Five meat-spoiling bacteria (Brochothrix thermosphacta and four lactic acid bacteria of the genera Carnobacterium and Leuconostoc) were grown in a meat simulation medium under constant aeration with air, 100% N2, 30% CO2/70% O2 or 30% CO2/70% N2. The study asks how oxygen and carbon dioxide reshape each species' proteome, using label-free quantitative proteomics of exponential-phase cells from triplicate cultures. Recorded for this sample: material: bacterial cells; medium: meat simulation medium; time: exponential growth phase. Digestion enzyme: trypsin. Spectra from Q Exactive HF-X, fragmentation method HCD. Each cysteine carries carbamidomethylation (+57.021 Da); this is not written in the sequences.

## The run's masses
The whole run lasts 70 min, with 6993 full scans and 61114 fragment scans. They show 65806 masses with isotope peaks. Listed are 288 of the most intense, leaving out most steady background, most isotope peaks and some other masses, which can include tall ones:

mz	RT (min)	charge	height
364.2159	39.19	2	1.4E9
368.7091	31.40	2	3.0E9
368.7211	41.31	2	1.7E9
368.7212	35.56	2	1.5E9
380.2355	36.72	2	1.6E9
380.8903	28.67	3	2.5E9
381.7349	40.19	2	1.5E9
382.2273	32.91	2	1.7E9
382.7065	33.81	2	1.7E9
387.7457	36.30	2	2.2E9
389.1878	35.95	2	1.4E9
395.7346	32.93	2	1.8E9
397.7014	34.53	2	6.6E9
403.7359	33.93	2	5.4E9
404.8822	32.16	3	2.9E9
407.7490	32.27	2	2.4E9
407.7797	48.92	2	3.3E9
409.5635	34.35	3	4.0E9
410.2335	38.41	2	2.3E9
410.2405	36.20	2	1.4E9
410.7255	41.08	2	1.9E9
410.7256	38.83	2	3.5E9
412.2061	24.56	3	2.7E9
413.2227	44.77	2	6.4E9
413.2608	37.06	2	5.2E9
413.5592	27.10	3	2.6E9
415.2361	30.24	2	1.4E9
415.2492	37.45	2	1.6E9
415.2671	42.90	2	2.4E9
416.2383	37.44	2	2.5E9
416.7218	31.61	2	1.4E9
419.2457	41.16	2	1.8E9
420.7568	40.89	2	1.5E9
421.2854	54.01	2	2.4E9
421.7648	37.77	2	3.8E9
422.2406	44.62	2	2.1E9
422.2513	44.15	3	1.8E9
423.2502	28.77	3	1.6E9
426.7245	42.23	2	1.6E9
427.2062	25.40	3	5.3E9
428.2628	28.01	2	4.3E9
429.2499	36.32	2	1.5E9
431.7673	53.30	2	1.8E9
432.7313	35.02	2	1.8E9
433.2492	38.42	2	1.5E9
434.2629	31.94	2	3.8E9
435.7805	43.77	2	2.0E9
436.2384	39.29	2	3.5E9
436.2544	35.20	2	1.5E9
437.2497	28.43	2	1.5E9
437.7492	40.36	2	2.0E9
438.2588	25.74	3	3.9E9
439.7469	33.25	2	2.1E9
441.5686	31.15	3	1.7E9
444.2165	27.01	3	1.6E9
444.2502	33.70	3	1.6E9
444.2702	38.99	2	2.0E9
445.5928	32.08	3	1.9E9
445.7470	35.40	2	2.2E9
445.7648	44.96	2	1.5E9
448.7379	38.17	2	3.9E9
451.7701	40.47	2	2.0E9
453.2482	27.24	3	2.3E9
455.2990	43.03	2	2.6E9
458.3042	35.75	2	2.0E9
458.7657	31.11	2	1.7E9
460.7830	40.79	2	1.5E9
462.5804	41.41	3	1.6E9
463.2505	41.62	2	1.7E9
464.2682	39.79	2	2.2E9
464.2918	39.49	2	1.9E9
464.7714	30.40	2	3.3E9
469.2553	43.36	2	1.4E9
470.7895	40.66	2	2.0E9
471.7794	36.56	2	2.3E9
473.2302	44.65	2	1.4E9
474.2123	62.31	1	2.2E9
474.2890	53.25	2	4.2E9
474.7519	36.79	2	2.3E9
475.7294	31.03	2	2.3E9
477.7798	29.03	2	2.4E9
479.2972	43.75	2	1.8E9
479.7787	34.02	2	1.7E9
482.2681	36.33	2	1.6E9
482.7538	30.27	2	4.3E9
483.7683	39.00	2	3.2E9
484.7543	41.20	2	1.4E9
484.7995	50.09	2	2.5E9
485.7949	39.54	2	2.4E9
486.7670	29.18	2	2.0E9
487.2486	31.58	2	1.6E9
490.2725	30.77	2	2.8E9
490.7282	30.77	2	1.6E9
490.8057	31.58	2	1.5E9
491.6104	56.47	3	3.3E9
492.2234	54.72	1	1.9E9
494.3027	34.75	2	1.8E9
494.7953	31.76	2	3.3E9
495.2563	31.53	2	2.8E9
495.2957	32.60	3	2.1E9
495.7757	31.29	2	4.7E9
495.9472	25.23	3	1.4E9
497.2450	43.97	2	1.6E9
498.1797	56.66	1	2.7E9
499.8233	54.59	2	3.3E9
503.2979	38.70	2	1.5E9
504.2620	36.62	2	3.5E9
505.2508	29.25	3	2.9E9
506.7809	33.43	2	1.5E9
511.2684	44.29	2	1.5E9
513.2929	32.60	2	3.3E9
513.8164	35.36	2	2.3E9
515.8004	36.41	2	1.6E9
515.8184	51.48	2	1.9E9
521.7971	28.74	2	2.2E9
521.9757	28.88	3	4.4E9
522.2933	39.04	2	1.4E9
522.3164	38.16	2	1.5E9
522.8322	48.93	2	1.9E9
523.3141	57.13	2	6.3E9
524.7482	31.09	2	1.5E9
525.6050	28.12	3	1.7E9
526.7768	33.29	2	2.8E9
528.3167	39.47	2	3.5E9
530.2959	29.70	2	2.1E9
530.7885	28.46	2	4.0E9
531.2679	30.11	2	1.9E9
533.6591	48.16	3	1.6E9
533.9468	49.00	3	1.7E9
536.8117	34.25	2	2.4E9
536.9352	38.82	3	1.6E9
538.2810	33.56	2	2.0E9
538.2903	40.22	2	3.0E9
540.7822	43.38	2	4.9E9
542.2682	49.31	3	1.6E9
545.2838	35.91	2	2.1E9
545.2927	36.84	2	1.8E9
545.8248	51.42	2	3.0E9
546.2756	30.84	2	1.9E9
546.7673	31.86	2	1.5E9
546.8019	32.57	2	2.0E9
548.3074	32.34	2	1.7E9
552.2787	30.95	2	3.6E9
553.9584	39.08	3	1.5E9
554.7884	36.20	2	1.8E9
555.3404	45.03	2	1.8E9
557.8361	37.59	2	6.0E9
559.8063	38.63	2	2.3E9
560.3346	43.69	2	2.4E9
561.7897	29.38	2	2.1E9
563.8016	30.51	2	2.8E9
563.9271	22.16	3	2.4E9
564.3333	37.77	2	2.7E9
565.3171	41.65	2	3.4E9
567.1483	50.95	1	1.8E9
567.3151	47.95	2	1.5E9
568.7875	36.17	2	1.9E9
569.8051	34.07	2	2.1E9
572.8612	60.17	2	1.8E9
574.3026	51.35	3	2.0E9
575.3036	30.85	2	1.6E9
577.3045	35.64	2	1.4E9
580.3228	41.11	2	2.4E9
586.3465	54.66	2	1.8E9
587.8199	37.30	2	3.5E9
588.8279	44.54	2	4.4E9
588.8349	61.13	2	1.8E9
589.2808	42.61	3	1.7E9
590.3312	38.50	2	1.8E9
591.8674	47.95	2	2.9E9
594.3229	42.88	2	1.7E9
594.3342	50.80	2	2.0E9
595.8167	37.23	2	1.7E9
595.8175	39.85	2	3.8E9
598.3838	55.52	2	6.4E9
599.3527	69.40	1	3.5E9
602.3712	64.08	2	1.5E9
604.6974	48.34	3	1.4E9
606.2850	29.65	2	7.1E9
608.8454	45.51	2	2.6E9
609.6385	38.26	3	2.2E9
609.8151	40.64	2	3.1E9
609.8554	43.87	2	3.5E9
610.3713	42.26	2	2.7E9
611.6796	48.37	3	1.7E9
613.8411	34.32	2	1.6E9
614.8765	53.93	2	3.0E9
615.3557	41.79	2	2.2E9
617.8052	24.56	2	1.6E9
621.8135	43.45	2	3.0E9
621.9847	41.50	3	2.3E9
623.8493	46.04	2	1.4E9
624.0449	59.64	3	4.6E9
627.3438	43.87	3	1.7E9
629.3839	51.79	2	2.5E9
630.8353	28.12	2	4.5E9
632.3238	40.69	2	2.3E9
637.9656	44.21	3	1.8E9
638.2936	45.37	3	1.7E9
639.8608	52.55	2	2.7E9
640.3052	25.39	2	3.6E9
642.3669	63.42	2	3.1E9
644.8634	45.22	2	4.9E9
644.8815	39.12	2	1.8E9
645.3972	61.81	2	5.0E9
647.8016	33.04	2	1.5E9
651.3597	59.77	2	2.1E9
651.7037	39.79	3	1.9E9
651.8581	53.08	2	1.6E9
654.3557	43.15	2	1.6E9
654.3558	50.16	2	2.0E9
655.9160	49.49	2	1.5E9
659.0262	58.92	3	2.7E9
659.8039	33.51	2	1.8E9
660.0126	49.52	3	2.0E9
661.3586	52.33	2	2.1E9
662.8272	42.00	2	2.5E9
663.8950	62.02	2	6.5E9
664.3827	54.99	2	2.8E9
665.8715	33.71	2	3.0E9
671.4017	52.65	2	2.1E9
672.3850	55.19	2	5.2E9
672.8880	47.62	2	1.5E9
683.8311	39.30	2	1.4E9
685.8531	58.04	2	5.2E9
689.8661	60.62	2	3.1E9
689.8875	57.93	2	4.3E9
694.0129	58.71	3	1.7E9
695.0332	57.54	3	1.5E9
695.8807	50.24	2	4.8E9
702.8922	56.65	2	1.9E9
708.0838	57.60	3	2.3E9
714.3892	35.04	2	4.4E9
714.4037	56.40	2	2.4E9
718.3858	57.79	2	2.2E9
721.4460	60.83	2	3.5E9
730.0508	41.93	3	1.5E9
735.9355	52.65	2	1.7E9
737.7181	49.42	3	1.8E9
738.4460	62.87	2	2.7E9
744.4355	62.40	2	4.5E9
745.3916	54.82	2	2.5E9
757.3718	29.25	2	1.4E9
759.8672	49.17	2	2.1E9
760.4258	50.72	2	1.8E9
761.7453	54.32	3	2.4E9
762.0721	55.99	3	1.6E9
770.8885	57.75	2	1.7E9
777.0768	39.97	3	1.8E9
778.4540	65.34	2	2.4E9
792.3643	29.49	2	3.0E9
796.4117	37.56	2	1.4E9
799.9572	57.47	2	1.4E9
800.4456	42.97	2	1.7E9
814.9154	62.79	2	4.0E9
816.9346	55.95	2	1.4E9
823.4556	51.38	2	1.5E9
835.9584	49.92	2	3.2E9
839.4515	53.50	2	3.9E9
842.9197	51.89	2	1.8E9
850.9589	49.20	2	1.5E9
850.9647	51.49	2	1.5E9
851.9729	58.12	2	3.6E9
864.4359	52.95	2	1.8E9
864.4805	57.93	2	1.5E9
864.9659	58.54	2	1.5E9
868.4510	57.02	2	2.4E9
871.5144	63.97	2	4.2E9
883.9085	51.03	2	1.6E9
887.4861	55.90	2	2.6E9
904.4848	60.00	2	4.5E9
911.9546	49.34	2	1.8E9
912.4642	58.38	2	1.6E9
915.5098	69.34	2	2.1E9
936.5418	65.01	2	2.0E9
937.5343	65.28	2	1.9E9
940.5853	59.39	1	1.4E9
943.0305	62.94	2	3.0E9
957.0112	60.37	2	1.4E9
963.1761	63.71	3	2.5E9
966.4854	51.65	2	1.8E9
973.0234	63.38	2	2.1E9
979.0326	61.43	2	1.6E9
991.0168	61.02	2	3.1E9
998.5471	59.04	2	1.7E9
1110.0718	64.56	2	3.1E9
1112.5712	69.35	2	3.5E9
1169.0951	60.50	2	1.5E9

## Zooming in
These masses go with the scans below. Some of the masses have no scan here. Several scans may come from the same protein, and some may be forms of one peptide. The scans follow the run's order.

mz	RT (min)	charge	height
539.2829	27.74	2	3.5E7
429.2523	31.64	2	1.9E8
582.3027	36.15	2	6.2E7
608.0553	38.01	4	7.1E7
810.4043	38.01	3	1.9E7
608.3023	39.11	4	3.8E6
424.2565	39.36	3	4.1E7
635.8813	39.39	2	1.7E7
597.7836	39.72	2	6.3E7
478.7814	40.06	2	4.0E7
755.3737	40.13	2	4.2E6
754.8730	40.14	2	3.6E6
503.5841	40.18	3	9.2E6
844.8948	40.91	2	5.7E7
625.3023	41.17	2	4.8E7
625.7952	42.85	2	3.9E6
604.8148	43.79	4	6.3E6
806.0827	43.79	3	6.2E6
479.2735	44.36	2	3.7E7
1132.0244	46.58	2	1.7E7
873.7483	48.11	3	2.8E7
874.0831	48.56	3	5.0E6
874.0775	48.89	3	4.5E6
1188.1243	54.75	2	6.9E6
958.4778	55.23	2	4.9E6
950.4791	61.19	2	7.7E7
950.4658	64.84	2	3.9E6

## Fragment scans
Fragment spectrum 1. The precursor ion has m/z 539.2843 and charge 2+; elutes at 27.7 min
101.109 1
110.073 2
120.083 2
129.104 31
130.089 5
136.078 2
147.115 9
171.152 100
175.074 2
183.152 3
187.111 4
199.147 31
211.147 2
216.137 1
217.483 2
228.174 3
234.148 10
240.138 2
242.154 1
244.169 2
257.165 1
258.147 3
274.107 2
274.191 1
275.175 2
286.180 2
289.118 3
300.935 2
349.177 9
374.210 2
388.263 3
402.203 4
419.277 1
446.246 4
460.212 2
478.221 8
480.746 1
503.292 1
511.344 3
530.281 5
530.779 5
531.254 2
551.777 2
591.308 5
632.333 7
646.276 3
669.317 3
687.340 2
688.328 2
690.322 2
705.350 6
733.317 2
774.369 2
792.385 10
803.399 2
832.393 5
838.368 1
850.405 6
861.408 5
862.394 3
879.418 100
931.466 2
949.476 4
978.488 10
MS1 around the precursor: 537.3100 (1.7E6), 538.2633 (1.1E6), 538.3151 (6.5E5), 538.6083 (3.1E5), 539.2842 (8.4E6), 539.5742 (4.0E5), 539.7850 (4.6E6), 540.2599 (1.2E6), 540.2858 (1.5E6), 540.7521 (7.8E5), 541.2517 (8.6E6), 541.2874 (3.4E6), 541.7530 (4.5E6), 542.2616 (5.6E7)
Hits:
1. VVSSNLEDSK, secure, 99%
Protein: Bifunctional protein GlmU (glmU, A0AAW8R9D3)
Marked peaks: y1+ = 147.115, y2+ = 234.148, y3+ = 349.177, y4+ = 478.221, y5+ = 591.308, y6+ = 705.350, y7+ = 792.385, y8+ = 879.418, y9+ = 978.488, b2+ = 199.147, b3+ = 286.180, y1-H2O+ = 129.104, y1-NH3+ = 130.089, y2-H2O+ = 216.137, y4-H2O+ = 460.212, y6-H2O+ = 687.340, y6-NH3+ = 688.328, y7-H2O+ = 774.369, y8-H2O+ = 861.408, y8-NH3+ = 862.394, y9-H2O++ = 480.746, a2+ = 171.152, prec-H2O++ = 530.281, int(SS) = 175.074, int(VS) = 187.111, int(SSN) = 289.118, int(SSNL) = 402.203, imm(K) = 101.109, prec-H2O++ 13C = 530.779

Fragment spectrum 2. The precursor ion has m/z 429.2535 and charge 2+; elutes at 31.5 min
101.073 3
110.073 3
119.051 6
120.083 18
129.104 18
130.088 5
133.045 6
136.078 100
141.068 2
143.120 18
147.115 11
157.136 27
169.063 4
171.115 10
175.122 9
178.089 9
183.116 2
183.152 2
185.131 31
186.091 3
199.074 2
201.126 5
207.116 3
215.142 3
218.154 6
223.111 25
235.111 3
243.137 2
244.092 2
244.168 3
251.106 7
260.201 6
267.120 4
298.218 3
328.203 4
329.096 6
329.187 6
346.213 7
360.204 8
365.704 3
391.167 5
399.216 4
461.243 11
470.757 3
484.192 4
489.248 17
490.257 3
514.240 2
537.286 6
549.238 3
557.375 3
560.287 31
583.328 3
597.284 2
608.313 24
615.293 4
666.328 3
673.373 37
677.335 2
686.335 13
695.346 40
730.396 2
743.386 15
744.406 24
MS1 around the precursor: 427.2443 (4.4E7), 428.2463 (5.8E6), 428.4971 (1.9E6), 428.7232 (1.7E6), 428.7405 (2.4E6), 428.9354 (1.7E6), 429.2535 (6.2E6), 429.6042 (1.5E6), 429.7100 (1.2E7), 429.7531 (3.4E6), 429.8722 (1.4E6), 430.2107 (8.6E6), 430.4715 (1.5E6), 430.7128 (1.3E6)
Hits:
1. IALAEANR, secure, 99%
Protein: Bifunctional protein GlmU (glmU, A0AAW8R9D3)
Marked peaks: y1+ = 175.122, y3+ = 360.204, y4+ = 489.248, y5+ = 560.287, y6+ = 673.373, y7+ = 744.406, b2+ = 185.131, b3+ = 298.218, a2+ = 157.136

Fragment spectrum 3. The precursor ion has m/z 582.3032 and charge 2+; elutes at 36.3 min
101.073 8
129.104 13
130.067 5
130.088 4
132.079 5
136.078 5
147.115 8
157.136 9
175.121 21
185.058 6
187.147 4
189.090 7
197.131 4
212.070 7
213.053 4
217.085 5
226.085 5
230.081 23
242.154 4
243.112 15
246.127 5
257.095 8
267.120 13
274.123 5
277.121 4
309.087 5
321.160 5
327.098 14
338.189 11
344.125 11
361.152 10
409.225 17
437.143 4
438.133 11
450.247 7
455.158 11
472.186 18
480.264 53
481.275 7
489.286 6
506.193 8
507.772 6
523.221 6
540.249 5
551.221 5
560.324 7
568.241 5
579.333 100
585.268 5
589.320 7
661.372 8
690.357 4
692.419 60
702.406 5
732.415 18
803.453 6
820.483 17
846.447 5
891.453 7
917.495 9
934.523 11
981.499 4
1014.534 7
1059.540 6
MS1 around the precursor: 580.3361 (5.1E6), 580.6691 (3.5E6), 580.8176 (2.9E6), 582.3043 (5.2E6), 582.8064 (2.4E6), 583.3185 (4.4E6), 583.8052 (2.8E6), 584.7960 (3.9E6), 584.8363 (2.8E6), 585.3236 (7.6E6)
Hits:
1. DNNQIVAAYR, secure, 99%
Protein: Bifunctional protein GlmU (glmU, A0AAW8R9D3)
Marked peaks: y1+ = 175.121, y2+ = 338.189, y3+ = 409.225, y4+ = 480.264, y5+ = 579.333, y6+ = 692.419, y7+ = 820.483, y8+ = 934.523, b2+ = 230.081, b3+ = 344.125, b4+ = 472.186, b5+ = 585.268, y2-NH3+ = 321.160, y7-NH3+ = 803.453, y8-NH3+ = 917.495, b2-H2O+ = 212.070, b2-NH3+ = 213.053, b3-NH3+ = 327.098, b4-NH3+ = 455.158, b5-NH3+ = 568.241, int(QI) = 242.154, int(NQ) = 243.112, imm(Q) = 101.073, imm(Y) = 136.078

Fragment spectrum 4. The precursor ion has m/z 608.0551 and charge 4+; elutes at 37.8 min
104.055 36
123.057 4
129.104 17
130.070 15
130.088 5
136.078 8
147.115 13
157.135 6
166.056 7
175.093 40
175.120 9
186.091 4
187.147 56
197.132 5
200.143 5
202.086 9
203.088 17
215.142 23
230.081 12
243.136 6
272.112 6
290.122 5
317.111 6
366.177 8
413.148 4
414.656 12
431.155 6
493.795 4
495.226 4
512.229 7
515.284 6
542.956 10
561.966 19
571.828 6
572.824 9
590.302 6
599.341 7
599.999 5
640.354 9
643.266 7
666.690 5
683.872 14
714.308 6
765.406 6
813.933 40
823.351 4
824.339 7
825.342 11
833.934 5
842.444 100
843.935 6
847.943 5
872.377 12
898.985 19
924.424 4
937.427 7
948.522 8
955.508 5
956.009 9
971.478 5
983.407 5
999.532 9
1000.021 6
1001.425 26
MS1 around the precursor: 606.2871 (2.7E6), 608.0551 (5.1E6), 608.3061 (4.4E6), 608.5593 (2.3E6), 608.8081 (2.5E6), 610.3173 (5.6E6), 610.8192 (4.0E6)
Hits:
1. MANDSNIGPYSHLRPNSTIGER, secure, 99%
Protein: Bifunctional protein GlmU (glmU, A0AAW8R9D3)
Marked peaks: y1+ = 175.120, y9++ = 515.284, y10++ = 571.828, y11++ = 640.354, y12++ = 683.872, y13++ = 765.406, y14++ = 813.933, y14+++ = 542.956, y15++ = 842.444, y15+++ = 561.966, y16++ = 898.985, y17++ = 956.009, y18++ = 999.532, y18+++ = 666.690, b2+ = 203.088, y15-NH3++ = 833.934, a2+ = 175.093, int(AN) = 186.091, int(SN) = 202.086, int(ND) = 230.081, int(NDS) = 317.111, int(NDSN) = 431.155, imm(M) = 104.055, imm(Y) = 136.078
Apparently also in the isolation window: TIEGTAMSM(ox)MK, 2+, precursor 608.28. Ions: y1+ = 147.115, b2+ = 215.142, y4+ = 512.229, y5+ = 643.266, y6+ = 714.308, y8+ = 872.377, y9+ = 1001.425

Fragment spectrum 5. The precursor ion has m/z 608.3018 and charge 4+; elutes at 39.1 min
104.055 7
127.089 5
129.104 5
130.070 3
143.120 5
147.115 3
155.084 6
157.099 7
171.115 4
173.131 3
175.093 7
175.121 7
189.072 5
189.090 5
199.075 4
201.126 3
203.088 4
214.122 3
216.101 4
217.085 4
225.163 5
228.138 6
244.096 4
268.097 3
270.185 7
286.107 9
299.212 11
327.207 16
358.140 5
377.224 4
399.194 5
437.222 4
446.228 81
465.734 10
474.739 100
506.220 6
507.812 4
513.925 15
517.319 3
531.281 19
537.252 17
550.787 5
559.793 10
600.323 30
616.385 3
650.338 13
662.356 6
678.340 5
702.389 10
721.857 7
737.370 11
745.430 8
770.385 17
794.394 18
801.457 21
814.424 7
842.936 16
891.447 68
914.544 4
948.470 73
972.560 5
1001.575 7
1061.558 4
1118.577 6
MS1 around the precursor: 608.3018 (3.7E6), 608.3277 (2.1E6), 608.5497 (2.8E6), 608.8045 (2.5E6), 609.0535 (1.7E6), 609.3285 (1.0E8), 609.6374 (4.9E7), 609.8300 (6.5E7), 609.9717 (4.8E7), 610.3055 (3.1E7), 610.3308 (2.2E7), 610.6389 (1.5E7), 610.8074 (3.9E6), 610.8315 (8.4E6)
Hits:
1. MANDSNIGPYSHLRPN(deam)STIGER, uncertain, 40%
2. none of these, uncertain, 60%
Protein: Bifunctional protein GlmU (glmU, A0AAW8R9D3), if the peptide is right
Marked peaks: y1+ = 175.121, y6+ = 662.356, y14++ = 814.424, y15++ = 842.936, b2+ = 203.088, a2+ = 175.093, imm(M) = 104.055

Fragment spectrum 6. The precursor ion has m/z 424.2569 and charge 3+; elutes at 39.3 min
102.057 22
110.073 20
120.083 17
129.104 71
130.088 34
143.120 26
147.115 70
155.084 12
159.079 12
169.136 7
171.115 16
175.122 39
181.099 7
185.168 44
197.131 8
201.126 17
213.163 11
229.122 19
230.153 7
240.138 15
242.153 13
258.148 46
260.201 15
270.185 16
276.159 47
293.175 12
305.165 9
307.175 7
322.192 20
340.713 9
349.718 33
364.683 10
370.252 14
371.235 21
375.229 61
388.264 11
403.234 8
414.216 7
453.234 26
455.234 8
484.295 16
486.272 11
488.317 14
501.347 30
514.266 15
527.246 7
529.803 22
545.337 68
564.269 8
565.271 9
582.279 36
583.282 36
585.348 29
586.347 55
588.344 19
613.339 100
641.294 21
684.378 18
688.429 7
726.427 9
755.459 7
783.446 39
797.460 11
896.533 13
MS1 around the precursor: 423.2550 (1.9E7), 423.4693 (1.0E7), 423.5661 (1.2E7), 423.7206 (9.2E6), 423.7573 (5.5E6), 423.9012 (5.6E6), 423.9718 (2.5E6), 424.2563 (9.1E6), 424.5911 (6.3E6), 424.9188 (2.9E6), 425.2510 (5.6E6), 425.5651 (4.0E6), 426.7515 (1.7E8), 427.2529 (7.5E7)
Hits:
1. VIRDELGIVEK, secure, 99%
Protein: Bifunctional protein GlmU (glmU, A0AAW8R9D3)
Marked peaks: y1+ = 147.115, y2+ = 276.159, y3+ = 375.229, y4+ = 488.317, y5+ = 545.337, y9++ = 529.803, y10++ = 586.347, b2+ = 213.163, b4+ = 484.295, b5+ = 613.339, b5++ = 307.175, b6+ = 726.427, b7+ = 783.446, b8+ = 896.533, y1-H2O+ = 129.104, y1-NH3+ = 130.088, y2-H2O+ = 258.148, a2+ = 185.168, a5+ = 585.348, int(LG-CO) = 143.120, int(LG) = 171.115, int(VE-CO) = 201.126, int(VE) = 229.122, int(GIV) = 270.185, int(IRDE) = 514.266, imm(E) = 102.057

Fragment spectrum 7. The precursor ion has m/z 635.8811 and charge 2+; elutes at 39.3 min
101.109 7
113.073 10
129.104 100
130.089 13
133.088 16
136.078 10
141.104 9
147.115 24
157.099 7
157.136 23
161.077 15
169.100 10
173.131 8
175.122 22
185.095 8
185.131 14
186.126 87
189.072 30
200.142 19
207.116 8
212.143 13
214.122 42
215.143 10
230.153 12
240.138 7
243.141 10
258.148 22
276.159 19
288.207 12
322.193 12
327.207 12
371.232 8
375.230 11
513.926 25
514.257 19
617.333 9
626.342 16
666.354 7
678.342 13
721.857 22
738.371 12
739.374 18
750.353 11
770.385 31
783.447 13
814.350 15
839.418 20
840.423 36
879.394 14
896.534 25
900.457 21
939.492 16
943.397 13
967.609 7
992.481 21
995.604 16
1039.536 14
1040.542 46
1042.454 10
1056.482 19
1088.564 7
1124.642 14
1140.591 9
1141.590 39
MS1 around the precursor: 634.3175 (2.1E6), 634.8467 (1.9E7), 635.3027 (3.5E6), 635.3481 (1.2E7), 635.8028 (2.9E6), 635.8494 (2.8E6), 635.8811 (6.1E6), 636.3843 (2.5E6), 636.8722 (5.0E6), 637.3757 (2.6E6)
The same neutral mass as scan 6, at another charge and at about the same time. Shared peaks include that scan's b7+, b8+, y1+, y2+ and y3+.
Hits:
1. VIRDELGIVEK, probable, 90%
Protein: Bifunctional protein GlmU (glmU, A0AAW8R9D3)
Marked peaks: y1+ = 147.115, y2+ = 276.159, y3+ = 375.230, b7+ = 783.447, b8+ = 896.534, b9+ = 995.604, b10+ = 1124.642, y1-H2O+ = 129.104, y1-NH3+ = 130.089, y2-H2O+ = 258.148, a9+ = 967.609, imm(K) = 101.109

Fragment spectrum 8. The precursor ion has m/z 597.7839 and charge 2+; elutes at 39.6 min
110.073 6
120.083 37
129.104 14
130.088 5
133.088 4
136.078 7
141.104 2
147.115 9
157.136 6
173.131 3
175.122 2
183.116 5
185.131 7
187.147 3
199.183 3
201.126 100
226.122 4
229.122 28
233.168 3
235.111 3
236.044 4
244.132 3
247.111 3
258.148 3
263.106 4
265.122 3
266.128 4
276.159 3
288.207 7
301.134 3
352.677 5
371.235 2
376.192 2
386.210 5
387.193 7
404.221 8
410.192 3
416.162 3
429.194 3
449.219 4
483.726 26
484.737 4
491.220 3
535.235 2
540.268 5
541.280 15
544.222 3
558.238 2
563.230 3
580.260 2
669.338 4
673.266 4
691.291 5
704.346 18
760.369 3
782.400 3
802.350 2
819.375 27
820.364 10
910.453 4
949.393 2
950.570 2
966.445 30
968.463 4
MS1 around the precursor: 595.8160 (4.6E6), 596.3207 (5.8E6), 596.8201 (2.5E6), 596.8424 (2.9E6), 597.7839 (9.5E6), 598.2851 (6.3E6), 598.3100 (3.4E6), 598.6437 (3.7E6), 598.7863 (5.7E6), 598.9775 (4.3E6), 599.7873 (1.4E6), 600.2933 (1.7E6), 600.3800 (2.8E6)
Hits:
1. DLFDYHQEK, secure, 99%
Protein: Bifunctional protein GlmU (glmU, A0AAW8R9D3)
Marked peaks: y1+ = 147.115, y2+ = 276.159, y3+ = 404.221, y4+ = 541.280, y5+ = 704.346, y5++ = 352.677, y6+ = 819.375, y6++ = 410.192, y7+ = 966.445, y7++ = 483.726, y8++ = 540.268, b2+ = 229.122, b3+ = 376.192, b4+ = 491.220, y1-H2O+ = 129.104, y1-NH3+ = 130.088, y2-H2O+ = 258.148, y3-H2O+ = 386.210, y3-NH3+ = 387.193, y6-NH3+ = 802.350, a2+ = 201.126, int(FD-CO) = 235.111, int(FD) = 263.106, int(HQ) = 266.128, int(YH) = 301.134, int(DYH) = 416.162, int(YHQ) = 429.194, int(DYHQ) = 544.222, int(YHQE) = 558.238, int(FDYH) = 563.230, imm(H) = 110.073, imm(F) = 120.083, imm(Y) = 136.078

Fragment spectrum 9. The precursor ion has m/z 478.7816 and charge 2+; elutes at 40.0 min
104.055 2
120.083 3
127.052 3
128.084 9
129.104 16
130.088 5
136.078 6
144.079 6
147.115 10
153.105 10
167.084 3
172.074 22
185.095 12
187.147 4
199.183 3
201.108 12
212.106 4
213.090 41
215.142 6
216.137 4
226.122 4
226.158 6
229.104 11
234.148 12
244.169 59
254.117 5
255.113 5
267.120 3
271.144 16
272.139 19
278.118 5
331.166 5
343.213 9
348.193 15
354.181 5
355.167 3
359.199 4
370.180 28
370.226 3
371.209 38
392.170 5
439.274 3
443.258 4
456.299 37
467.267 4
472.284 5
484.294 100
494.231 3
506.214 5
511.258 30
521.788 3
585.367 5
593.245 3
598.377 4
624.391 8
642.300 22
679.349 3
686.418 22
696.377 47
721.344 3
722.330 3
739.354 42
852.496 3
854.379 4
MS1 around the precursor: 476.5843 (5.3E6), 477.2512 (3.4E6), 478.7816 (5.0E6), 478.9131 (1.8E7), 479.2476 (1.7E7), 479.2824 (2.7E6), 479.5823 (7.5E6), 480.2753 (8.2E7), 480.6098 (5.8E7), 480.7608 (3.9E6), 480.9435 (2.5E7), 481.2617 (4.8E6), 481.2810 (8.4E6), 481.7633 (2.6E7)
Hits:
1. NGVTLIDPK, favoured, 65%
2. NGVTLLDPK, outside chance, 35%
Protein: Bifunctional protein GlmU (glmU, A0AAW8R9D3)
Marked peaks, taking the likeliest candidate: y1+ = 147.115, y2+ = 244.169, y3+ = 359.199, y4+ = 472.284, y5+ = 585.367, y6+ = 686.418, b2+ = 172.074, b3+ = 271.144, y1-H2O+ = 129.104, y1-NH3+ = 130.088, y2-H2O+ = 226.158, b3-NH3+ = 254.117, b4-H2O+ = 354.181, b4-NH3+ = 355.167, b5-H2O+ = 467.267, a2+ = 144.079, int(TLID) = 443.258

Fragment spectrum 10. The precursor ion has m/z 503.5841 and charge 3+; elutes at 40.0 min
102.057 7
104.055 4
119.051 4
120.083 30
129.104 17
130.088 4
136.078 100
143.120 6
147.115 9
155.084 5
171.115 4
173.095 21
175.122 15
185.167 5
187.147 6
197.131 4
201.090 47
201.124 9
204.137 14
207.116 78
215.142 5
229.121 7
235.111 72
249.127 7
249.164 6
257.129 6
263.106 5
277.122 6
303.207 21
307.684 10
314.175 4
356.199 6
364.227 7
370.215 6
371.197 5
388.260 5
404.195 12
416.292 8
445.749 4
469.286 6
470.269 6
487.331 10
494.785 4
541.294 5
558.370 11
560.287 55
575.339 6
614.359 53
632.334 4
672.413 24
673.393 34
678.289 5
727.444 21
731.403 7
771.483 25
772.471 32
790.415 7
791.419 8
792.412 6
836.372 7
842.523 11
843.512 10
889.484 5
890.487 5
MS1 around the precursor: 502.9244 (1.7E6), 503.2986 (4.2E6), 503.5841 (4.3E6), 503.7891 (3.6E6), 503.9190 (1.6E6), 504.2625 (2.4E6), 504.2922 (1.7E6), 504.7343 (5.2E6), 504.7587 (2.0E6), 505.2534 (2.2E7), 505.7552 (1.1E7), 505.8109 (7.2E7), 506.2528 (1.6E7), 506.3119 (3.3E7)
Hits:
1. MKNFDEALGVNDR, probable, 90%
Protein: Bifunctional protein GlmU (glmU, A0AAW8R9D3)
Marked peaks: y1+ = 175.122, y3+ = 404.195, y5+ = 560.287, b7+ = 836.372, imm(M) = 104.055, imm(F) = 120.083

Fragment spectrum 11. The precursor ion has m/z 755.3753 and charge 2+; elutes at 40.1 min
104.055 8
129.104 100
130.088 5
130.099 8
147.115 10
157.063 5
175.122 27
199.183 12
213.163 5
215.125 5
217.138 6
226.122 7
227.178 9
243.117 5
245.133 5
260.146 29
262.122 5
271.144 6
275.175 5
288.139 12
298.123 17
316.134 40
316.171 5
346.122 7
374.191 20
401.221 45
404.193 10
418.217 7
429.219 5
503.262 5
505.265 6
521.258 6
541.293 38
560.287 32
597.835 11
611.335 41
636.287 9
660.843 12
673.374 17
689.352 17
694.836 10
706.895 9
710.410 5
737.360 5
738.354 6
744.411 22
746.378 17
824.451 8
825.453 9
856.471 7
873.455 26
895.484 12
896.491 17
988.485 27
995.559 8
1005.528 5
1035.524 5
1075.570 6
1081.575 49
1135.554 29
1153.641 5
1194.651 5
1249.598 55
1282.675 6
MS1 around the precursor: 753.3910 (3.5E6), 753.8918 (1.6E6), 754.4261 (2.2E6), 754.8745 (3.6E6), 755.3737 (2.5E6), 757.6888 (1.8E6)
Hits:
1. MKNFDEALGVNDR at M+1, secure, 99%
Protein: Bifunctional protein GlmU (glmU, A0AAW8R9D3)
Marked peaks: y1+ = 175.122, y3+ = 404.193, y4+ = 503.262, y5+ = 560.287, y6+ = 673.374, y7+ = 744.411, y8+ = 873.455, y9+ = 988.485, y10+ = 1135.554, y11+ = 1249.598, y12++ = 689.352, b2+ = 260.146, b3+ = 374.191, b4+ = 521.258, b5+ = 636.287, b2-NH3+ = 243.117, int(GVN) = 271.144, imm(M) = 104.055

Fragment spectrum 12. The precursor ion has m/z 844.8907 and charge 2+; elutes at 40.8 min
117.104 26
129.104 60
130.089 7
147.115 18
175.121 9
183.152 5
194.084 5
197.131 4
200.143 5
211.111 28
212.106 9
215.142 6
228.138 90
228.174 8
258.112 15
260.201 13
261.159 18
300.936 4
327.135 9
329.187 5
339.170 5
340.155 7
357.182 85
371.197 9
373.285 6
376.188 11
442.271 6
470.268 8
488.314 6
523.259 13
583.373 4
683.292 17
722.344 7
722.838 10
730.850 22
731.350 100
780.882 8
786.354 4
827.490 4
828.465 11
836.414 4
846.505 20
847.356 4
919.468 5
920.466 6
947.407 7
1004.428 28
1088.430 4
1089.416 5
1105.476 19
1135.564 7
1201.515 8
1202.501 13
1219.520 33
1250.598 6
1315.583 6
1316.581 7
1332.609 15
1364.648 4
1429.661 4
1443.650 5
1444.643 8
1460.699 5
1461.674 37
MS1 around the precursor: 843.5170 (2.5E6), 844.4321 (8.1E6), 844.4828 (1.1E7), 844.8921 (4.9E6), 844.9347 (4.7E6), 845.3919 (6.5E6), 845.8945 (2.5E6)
Hits:
1. VQEINTGTYCFDNK, probable, 90%
Protein: Bifunctional protein GlmU (glmU, A0AAW8R9D3)
Marked peaks: y1+ = 147.115, y2+ = 261.159, y3+ = 376.188, y4+ = 523.259, y5+ = 683.292, y7+ = 947.407, y8+ = 1004.428, y9+ = 1105.476, y10+ = 1219.520, y11+ = 1332.609, b2+ = 228.138, b3+ = 357.182, b4+ = 470.268, y1-H2O+ = 129.104, y1-NH3+ = 130.089, y10-H2O+ = 1201.515, y10-NH3+ = 1202.501, y11-NH3+ = 1315.583, y12-H2O+ = 1443.650, y13-H2O++ = 786.354, b2-NH3+ = 211.111, b3-H2O+ = 339.170, b3-NH3+ = 340.155, a2+ = 200.143, a3+ = 329.187, a4+ = 442.271, int(QE) = 258.112, int(QEI) = 371.197, y11-NH3+ 13C = 1316.581, y12-H2O+ 13C = 1444.643
Apparently also in the isolation window: KVPNDSQANMDDILK, 2+, precursor 844.43. Ions: b2+ = 228.174, y2+ = 260.201, y3+ = 373.285, y4+ = 488.314, y8+ = 919.468, y13+ = 1460.699

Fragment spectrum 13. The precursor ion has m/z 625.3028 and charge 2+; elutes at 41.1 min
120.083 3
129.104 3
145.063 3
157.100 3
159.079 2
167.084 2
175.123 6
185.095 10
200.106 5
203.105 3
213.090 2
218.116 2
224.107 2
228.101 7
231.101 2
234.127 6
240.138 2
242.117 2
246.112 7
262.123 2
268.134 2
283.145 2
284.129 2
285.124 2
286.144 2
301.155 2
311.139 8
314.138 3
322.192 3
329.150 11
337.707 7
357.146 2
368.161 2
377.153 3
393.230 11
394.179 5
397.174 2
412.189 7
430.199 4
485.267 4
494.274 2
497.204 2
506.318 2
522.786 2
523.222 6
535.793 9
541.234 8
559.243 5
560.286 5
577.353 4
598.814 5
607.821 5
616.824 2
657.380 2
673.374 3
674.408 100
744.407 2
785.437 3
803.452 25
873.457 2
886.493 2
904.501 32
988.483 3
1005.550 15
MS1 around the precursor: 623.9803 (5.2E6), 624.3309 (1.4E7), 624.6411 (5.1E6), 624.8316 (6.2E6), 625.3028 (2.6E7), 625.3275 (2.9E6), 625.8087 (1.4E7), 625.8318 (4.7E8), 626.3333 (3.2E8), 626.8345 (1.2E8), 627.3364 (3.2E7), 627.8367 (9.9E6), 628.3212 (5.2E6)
Hits:
1. NFDEALGVNDR, probable, 90%
Protein: Bifunctional protein GlmU (glmU, A0AAW8R9D3)
Marked peaks: y1+ = 175.123, y5+ = 560.286, y6+ = 673.374, y7+ = 744.407, y8+ = 873.457, y9+ = 988.483, b2+ = 262.123, b3+ = 377.153, a2+ = 234.127, imm(F) = 120.083
Apparently also in the isolation window: SGTTTEPAIAFR, 2+, precursor 625.83. Ions: b2+ = 145.063, b3+ = 246.112, y2+ = 322.192, y3+ = 393.230, y4+ = 506.318, y5+ = 577.353, y6+ = 674.408, y7+ = 803.452, y8+ = 904.501, y9+ = 1005.550

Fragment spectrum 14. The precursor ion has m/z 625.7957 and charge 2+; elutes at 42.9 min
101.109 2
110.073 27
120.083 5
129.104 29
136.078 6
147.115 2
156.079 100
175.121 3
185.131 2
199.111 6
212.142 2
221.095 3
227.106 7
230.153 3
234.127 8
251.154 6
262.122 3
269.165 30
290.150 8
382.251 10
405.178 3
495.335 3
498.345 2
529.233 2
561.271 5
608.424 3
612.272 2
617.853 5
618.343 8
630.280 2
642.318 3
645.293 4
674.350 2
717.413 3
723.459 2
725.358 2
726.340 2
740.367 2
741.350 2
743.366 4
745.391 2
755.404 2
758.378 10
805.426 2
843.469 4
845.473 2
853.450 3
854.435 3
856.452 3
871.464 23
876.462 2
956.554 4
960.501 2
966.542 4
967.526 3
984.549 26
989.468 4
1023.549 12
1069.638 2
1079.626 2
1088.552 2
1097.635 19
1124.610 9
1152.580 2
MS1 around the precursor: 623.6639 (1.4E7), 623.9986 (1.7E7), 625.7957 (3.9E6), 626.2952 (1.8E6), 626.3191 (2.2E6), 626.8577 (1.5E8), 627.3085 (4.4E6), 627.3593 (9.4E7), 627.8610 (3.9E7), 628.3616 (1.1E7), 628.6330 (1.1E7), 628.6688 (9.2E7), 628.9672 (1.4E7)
Compared with scan 13, this peptide measures about 0.99 Da heavier. Shared peaks include scan 13's b2+ and y1+. Moved by the same mass: that scan's y5+ to 561.271, y6+ to 674.350, y7+ to 745.391, y9+ to 989.468.
Hits:
1. NFDEALGVN(deam)DR, probable, 85%
2. none of these, outside chance, 15%
Protein: Bifunctional protein GlmU (glmU, A0AAW8R9D3)
Marked peaks: y1+ = 175.121, y2+ = 290.150, y3+ = 405.178, y5+ = 561.271, y6+ = 674.350, y7+ = 745.391, y9+ = 989.468, b2+ = 262.122, a2+ = 234.127, imm(F) = 120.083

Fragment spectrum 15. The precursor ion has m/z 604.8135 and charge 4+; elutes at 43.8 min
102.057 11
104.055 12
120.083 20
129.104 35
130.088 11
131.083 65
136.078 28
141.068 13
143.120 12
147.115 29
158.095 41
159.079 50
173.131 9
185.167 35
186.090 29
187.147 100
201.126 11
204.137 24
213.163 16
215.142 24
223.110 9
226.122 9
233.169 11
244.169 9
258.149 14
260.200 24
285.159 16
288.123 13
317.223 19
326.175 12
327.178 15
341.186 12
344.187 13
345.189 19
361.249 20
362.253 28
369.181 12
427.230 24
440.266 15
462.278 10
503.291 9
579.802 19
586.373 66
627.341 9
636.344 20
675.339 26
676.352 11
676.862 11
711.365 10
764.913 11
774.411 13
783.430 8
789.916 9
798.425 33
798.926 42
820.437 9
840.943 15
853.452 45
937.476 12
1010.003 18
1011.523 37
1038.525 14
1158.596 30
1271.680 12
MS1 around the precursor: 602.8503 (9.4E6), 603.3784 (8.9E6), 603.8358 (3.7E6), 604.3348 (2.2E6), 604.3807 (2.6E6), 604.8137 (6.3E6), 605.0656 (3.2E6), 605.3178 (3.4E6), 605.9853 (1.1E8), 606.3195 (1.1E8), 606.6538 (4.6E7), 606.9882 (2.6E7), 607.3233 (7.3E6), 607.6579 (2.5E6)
Hits:
1. NAVIDEDSKVGHLTYVGDADLGK, secure, 99%
Protein: Bifunctional protein GlmU (glmU, A0AAW8R9D3)
Marked peaks: y1+ = 147.115, y2+ = 204.137, y3+ = 317.223, y5+ = 503.291, y7+ = 675.339, y8+ = 774.411, y9+ = 937.476, y10+ = 1038.525, y19++ = 1010.003, y20+++ = 711.365, b2+ = 186.090, b3+ = 285.159, y1-H2O+ = 129.104, y1-NH3+ = 130.088, a2+ = 158.095, imm(E) = 102.057, imm(Y) = 136.078

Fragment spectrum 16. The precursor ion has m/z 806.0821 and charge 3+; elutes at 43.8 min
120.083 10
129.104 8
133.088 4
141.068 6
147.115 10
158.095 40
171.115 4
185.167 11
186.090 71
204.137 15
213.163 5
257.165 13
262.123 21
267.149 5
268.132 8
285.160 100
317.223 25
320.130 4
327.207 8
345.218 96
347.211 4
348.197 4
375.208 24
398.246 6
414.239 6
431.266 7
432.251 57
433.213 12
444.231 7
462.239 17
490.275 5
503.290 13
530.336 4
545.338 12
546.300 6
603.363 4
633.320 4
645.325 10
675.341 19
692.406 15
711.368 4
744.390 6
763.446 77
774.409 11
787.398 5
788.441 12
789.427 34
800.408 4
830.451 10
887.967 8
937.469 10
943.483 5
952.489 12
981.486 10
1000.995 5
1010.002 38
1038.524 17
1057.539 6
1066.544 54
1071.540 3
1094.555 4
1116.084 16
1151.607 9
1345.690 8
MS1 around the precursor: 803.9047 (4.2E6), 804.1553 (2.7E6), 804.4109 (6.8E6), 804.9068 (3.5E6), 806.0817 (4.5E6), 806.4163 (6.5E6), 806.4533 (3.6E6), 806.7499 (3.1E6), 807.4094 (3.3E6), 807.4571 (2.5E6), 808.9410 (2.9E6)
The same neutral mass as scan 15, at another charge and at about the same time. The peaks in common include scan 15's y3+, y5+, y7+, y8+, y9+, y10+, y19++ and y20+++.
Hits:
1. NAVIDEDSKVGHLTYVGDADLGK, secure, 99%
Protein: Bifunctional protein GlmU (glmU, A0AAW8R9D3)
Marked peaks: y1+ = 147.115, y2+ = 204.137, y3+ = 317.223, y4+ = 432.251, y5+ = 503.290, y7+ = 675.341, y8+ = 774.409, y9+ = 937.469, y10+ = 1038.524, y11+ = 1151.607, y13+ = 1345.690, y16++ = 830.451, y17++ = 887.967, y18++ = 952.489, y19++ = 1010.002, y20++ = 1066.544, y20+++ = 711.368, y21++ = 1116.084, y21+++ = 744.390, b2+ = 186.090, b3+ = 285.160, b4+ = 398.246, b10+ = 1071.540, b12++ = 633.320, y1-H2O+ = 129.104, y4-H2O+ = 414.239, y18-H2O++ = 943.483, y19-H2O++ = 1000.995, y20-H2O++ = 1057.539, b3-H2O+ = 267.149, b3-NH3+ = 268.132, a2+ = 158.095, a3+ = 257.165, prec-NH3+++ = 800.408, int(AV) = 171.115, int(VI-CO) = 185.167, int(VI) = 213.163

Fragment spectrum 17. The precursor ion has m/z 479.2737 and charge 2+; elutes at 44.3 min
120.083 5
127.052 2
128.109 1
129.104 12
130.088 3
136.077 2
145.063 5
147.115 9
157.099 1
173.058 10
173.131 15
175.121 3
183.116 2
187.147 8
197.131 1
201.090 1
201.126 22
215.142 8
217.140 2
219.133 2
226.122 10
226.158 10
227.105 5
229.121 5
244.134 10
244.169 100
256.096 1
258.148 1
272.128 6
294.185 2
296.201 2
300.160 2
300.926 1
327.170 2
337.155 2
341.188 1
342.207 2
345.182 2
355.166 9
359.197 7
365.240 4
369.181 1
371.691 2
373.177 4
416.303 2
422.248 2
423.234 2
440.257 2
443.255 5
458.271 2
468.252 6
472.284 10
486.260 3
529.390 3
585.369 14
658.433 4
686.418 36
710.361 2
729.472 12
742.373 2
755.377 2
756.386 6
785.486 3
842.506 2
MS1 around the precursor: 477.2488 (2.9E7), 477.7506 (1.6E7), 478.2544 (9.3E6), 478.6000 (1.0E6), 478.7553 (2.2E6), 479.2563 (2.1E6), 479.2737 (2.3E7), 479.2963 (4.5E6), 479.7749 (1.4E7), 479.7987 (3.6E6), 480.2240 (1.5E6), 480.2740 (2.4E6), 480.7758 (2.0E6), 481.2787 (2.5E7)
Hits:
1. N(deam)GVTLIDPK, favoured, 80%
2. N(deam)GVTLLDPK, outside chance, 20%
Protein: Bifunctional protein GlmU (glmU, A0AAW8R9D3)
Marked peaks, taking the likeliest candidate: y1+ = 147.115, y2+ = 244.169, y3+ = 359.197, y4+ = 472.284, y5+ = 585.369, y6+ = 686.418, y7+ = 785.486, y8+ = 842.506, b2+ = 173.058, b3+ = 272.128, b4+ = 373.177, b5+ = 486.260, y1-H2O+ = 129.104, y1-NH3+ = 130.088, y2-H2O+ = 226.158, y3-H2O+ = 341.188, b4-H2O+ = 355.166, b5-H2O+ = 468.252, a2+ = 145.063, a3+ = 244.134, a4+ = 345.182, a5+ = 458.271, int(GV) = 157.099, int(VT-CO) = 173.131, int(VT-H2O) = 183.116, int(TL-CO) = 187.147, int(TL-H2O) = 197.131, int(VT) = 201.126, int(TL) = 215.142, int(ID) = 229.121, int(GVT) = 258.148, int(LID) = 342.207, int(TLID) = 443.255

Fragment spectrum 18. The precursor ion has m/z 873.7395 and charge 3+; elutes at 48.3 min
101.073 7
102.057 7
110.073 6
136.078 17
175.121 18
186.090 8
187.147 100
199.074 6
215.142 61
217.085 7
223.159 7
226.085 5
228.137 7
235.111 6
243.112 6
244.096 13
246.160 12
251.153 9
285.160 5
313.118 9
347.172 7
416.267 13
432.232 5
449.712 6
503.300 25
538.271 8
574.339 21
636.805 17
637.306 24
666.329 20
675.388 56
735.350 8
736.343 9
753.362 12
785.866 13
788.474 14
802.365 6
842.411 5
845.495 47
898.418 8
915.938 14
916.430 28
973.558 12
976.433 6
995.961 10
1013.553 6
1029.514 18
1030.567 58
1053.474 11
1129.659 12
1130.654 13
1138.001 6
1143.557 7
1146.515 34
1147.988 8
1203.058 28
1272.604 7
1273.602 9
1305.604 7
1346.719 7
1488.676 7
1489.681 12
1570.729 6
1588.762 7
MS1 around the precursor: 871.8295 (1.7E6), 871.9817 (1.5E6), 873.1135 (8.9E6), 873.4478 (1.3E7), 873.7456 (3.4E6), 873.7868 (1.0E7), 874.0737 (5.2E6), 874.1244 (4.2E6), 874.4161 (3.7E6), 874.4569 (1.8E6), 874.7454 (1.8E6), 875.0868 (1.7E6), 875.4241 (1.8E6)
Hits:
1. TIIGEDCFIGAHSEINNCQIGDR, probable, 90%
Protein: Bifunctional protein GlmU (glmU, A0AAW8R9D3)
Marked peaks: y1+ = 175.121, y3+ = 347.172, y8+ = 976.433, y11+ = 1305.604, y14+ = 1570.729, y14++ = 785.866, y15++ = 842.411, y16++ = 915.938, y17++ = 995.961, y18++ = 1053.474, y20++ = 1146.515, y21++ = 1203.058, y21+++ = 802.365, b2+ = 215.142, y20-NH3++ = 1138.001, a2+ = 187.147, imm(Q) = 101.073, imm(E) = 102.057, imm(H) = 110.073

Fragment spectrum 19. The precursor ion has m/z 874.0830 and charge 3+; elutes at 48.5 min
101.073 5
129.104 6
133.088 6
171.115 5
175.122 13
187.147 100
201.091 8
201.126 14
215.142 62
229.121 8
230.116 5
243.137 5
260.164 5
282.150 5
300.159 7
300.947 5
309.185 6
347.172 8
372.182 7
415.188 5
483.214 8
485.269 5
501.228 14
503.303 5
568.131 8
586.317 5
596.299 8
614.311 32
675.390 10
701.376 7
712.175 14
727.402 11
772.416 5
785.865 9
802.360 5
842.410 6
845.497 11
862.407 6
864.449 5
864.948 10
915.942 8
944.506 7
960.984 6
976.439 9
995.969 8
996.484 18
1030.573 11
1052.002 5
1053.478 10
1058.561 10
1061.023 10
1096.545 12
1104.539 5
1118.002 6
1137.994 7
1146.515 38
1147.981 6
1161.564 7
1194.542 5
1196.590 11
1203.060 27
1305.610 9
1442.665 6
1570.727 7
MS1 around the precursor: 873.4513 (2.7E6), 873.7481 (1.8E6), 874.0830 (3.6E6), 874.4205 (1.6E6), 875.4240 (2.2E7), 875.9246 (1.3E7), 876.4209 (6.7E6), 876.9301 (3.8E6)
Hits:
1. TIIGEDCFIGAHSEINNCQIGDR at M+1, secure, 99%
Protein: Bifunctional protein GlmU (glmU, A0AAW8R9D3)
Marked peaks: y1+ = 175.122, y3+ = 347.172, y8+ = 976.439, y11+ = 1305.610, y12+ = 1442.665, y14+ = 1570.727, y14++ = 785.865, y15++ = 842.410, y16++ = 915.942, y17++ = 995.969, y18++ = 1053.478, y19++ = 1118.002, y20++ = 1146.515, y21++ = 1203.060, b2+ = 215.142, y20-NH3++ = 1137.994, y21-NH3++ = 1194.542, a2+ = 187.147, int(IG) = 171.115, int(EI) = 243.137, int(IGE-H2O) = 282.150, int(IGE) = 300.159, int(IGED) = 415.188, imm(Q) = 101.073

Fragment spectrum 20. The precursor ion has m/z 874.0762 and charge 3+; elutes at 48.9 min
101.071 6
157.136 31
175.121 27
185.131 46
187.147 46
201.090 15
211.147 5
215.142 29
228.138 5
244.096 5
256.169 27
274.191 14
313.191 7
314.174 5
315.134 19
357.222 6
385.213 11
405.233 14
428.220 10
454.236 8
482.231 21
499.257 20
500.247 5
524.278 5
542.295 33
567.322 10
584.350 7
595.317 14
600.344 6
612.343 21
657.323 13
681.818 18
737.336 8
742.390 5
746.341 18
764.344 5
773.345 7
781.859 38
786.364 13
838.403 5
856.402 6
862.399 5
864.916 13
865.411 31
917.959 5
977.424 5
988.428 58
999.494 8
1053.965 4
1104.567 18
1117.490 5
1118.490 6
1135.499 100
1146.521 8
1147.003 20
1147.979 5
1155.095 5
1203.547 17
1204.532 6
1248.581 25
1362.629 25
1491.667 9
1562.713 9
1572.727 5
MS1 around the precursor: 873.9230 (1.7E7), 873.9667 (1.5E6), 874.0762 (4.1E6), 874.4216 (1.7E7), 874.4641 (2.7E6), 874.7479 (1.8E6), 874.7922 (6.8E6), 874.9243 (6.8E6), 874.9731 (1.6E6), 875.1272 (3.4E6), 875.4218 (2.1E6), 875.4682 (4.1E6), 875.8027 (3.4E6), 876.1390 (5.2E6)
Relative to scan 18, the neutral mass is about 1.01 Da heavier. The peaks in common include that scan's b2+ and y1+. Shifted by that mass, divided by the ion's charge: that scan's y8+ to 977.424, y14++ to 786.364, y18++ to 1053.965, y20++ to 1147.003, y21++ to 1203.547.
Hits:
1. TIIGEDCFIGAHSEIN(deam)NCQIGDR, probable, 85%
2. none of these, outside chance, 15%
Protein: Bifunctional protein GlmU (glmU, A0AAW8R9D3)
Marked peaks: y1+ = 175.121, y7+ = 862.399, y8+ = 977.424, y14++ = 786.364, y18++ = 1053.965, y19++ = 1118.490, y20++ = 1147.003, y21++ = 1203.547, b2+ = 215.142, a2+ = 187.147, imm(Q) = 101.071

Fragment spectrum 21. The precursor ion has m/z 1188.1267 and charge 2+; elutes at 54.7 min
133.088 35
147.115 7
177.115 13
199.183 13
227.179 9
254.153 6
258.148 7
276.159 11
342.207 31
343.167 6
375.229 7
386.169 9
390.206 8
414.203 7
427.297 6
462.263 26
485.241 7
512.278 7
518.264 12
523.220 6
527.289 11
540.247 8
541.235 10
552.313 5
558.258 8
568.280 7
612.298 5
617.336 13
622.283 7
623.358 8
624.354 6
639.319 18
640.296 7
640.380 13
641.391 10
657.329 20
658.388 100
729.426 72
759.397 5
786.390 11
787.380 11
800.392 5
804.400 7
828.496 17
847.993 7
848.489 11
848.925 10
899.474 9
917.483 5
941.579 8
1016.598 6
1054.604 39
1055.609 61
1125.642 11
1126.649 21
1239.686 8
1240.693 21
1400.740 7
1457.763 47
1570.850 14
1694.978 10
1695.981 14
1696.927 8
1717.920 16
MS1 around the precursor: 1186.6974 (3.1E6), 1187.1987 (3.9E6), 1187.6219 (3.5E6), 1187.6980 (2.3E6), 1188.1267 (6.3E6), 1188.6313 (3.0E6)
Hits:
1. ATVGDNVFIGCNANLVAPVSVEK at M+1, secure, 99%
Protein: Bifunctional protein GlmU (glmU, A0AAW8R9D3)
Marked peaks: y1+ = 147.115, y2+ = 276.159, y3+ = 375.229, y4+ = 462.263, y6+ = 658.388, y7+ = 729.426, y8+ = 828.496, y9+ = 941.579, y13+ = 1400.740, y14+ = 1457.763, y15+ = 1570.850, y16+ = 1717.920, b6+ = 558.258, b7+ = 657.329, b8+ = 804.400, b9+ = 917.483, y2-H2O+ = 258.148, y6-H2O+ = 640.380, b3-H2O+ = 254.153, b6-H2O+ = 540.247, b6-NH3+ = 541.235, b7-H2O+ = 639.319, b7-NH3+ = 640.296, b8-H2O+ = 786.390, b8-NH3+ = 787.380, b9-H2O+ = 899.474, int(PVSVE) = 512.278

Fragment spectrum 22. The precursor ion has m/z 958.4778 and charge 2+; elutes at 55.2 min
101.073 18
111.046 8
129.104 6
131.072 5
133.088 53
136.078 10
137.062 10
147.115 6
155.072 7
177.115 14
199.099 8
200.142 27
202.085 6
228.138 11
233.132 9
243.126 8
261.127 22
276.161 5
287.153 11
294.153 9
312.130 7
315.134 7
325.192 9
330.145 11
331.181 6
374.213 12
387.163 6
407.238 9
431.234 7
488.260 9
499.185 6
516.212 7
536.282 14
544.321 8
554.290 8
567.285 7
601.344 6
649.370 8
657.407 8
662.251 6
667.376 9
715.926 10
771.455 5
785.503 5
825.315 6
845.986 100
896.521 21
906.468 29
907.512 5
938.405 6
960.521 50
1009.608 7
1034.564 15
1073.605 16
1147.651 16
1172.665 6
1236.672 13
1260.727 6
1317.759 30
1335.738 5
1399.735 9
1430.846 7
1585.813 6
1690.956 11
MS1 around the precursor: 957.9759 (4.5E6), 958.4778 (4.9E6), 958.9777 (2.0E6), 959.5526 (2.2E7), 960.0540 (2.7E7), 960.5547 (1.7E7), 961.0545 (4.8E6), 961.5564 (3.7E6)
Hits:
1. NSQGEYYLPDVIEIM(ox)K at M+1, secure, 99%
Protein: Bifunctional protein GlmU (glmU, A0AAW8R9D3)
Marked peaks: y1+ = 147.115, y2+ = 294.153, y3+ = 407.238, y4+ = 536.282, y5+ = 649.370, y8+ = 960.521, y9+ = 1073.605, y10+ = 1236.672, y11+ = 1399.735, y13+ = 1585.813, b2+ = 202.085, b3+ = 330.145, b4+ = 387.163, b5+ = 516.212, y1-H2O+ = 129.104, y8-CH4SO+ = 896.521, y9-CH4SO+ = 1009.608, y11-CH4SO+ = 1335.738, b5-NH3+ = 499.185, b6-NH3+ = 662.251, b7-NH3+ = 825.315, b8-NH3+ = 938.405, int(QGE) = 315.134, int(YLP) = 374.213, int(PDVIE) = 554.290, int(PDVIEI) = 667.376, imm(Q) = 101.073, imm(Y) = 136.078

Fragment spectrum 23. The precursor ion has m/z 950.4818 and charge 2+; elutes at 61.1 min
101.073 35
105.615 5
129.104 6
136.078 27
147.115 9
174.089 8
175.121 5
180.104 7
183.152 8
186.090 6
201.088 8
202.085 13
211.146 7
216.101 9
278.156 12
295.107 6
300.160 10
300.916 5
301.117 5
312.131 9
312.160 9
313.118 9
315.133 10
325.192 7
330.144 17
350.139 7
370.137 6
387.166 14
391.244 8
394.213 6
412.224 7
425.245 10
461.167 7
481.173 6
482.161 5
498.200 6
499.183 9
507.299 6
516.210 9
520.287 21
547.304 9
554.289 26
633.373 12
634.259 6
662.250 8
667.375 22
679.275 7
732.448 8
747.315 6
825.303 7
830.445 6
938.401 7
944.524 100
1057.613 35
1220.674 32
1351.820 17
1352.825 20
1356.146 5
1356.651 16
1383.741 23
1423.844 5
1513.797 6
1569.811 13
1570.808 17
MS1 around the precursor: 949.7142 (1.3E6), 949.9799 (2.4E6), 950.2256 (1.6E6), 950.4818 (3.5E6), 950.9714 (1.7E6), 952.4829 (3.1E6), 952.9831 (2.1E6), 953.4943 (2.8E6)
Hits:
1. NSQGEYYLPDVIEIMK at M+1, secure, 99%
Protein: Bifunctional protein GlmU (glmU, A0AAW8R9D3)
Marked peaks: y1+ = 147.115, y2+ = 278.156, y3+ = 391.244, y4+ = 520.287, y5+ = 633.373, y6+ = 732.448, y8+ = 944.524, y9+ = 1057.613, y10+ = 1220.674, y11+ = 1383.741, y13+ = 1569.811, b2+ = 202.085, b3+ = 330.144, b4+ = 387.166, b5+ = 516.210, b6+ = 679.275, y1-H2O+ = 129.104, y7-NH3+ = 830.445, b3-H2O+ = 312.131, b3-NH3+ = 313.118, b4-NH3+ = 370.137, b5-H2O+ = 498.200, b5-NH3+ = 499.183, b6-NH3+ = 662.250, b8-NH3+ = 938.401, a2+ = 174.089, int(LP-CO) = 183.152, int(QG) = 186.090, int(LP) = 211.146, int(SQ) = 216.101, int(PDV) = 312.160, int(QGE) = 315.133, int(GEY) = 350.139, int(LPDV) = 425.245, int(PDVIE) = 554.289, int(PDVIEI) = 667.375, imm(Q) = 101.073, imm(Y) = 136.078, y13+ 13C = 1570.808

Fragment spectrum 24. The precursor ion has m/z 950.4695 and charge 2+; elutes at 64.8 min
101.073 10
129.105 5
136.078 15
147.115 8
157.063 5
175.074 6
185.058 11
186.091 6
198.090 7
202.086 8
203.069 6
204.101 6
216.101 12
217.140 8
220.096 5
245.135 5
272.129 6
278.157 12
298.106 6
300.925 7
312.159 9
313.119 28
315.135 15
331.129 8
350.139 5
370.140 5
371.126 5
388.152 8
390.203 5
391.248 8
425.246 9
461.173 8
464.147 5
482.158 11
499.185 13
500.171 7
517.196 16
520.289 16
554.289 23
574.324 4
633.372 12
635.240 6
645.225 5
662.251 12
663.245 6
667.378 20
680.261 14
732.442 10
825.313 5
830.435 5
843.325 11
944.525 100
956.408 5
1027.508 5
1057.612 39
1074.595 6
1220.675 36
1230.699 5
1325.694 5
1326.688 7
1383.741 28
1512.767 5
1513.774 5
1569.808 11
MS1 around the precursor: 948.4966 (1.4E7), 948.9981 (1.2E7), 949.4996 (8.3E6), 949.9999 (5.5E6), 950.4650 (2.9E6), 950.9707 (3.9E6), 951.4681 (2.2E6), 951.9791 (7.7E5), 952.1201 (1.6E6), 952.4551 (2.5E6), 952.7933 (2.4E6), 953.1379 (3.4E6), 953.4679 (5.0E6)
Hits:
1. N(deam)SQGEYYLPDVIEIMK, secure, 98%
Protein: Bifunctional protein GlmU (glmU, A0AAW8R9D3)
Marked peaks: y1+ = 147.115, y2+ = 278.157, y4+ = 520.289, y5+ = 633.372, y6+ = 732.442, y8+ = 944.525, y9+ = 1057.612, y10+ = 1220.675, y11+ = 1383.741, y13+ = 1569.808, b2+ = 203.069, b3+ = 331.129, b4+ = 388.152, b5+ = 517.196, b6+ = 680.261, b7+ = 843.325, b8+ = 956.408, y1-H2O+ = 129.105, b2-H2O+ = 185.058, b3-H2O+ = 313.119, b4-H2O+ = 370.140, b4-NH3+ = 371.126, b5-H2O+ = 499.185, b5-NH3+ = 500.171, b6-H2O+ = 662.251, b7-H2O+ = 825.313, a2+ = 175.074, int(QG) = 186.091, int(SQ-H2O) = 198.090, int(SQ) = 216.101, int(IM-CO) = 217.140, int(IM) = 245.135, int(PDV) = 312.159, int(QGE) = 315.135, int(GEY) = 350.139, int(LPDV) = 425.246, int(PDVIE) = 554.289, int(PDVIEI) = 667.378, imm(Q) = 101.073, imm(Y) = 136.078

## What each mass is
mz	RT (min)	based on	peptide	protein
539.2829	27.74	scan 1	VVSSNLEDSK	glmU
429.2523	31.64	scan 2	IALAEANR	glmU
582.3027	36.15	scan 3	DNNQIVAAYR	glmU
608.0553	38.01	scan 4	MANDSNIGPYSHLRPNSTIGER	glmU
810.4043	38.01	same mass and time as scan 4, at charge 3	MANDSNIGPYSHLRPNSTIGER	glmU
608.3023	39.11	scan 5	MANDSNIGPYSHLRPN(deam)STIGER (only a guess)	glmU, if the peptide is right
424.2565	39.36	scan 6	VIRDELGIVEK	glmU
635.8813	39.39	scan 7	VIRDELGIVEK	glmU
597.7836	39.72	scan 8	DLFDYHQEK	glmU
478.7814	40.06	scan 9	NGVTLIDPK (I or L uncertain)	glmU
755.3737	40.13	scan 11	MKNFDEALGVNDR at M+1	glmU
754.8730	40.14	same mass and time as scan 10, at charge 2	MKNFDEALGVNDR	glmU
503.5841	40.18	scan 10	MKNFDEALGVNDR	glmU
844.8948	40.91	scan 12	VQEINTGTYCFDNK	glmU
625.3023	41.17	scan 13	NFDEALGVNDR	glmU
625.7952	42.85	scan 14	NFDEALGVN(deam)DR	glmU
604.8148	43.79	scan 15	NAVIDEDSKVGHLTYVGDADLGK	glmU
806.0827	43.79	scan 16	NAVIDEDSKVGHLTYVGDADLGK	glmU
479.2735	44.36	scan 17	N(deam)GVTLIDPK (I or L uncertain)	glmU
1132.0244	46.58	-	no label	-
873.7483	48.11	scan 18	TIIGEDCFIGAHSEINNCQIGDR	glmU
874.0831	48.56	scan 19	TIIGEDCFIGAHSEINNCQIGDR at M+1	glmU
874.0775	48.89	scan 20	TIIGEDCFIGAHSEIN(deam)NCQIGDR	glmU
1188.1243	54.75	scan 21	ATVGDNVFIGCNANLVAPVSVEK at M+1	glmU
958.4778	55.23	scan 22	NSQGEYYLPDVIEIM(ox)K at M+1	glmU
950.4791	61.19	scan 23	NSQGEYYLPDVIEIMK at M+1	glmU
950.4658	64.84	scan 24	N(deam)SQGEYYLPDVIEIMK	glmU

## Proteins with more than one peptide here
- Scans 1, 2, 3, 4, 6, 7, 8, 9, 10, 11, 12, 13, 14, 15, 16, 17, 18, 19, 20, 21, 22, 23 and 24: 14 peptides of Bifunctional protein GlmU (glmU, A0AAW8R9D3). These scans cover residues 114-122, 142-152, 166-179, 192-238, 251-259, 285-307, 310-341, 352-374 and 395-417 of its 455 residues. Scan 5 may belong here too.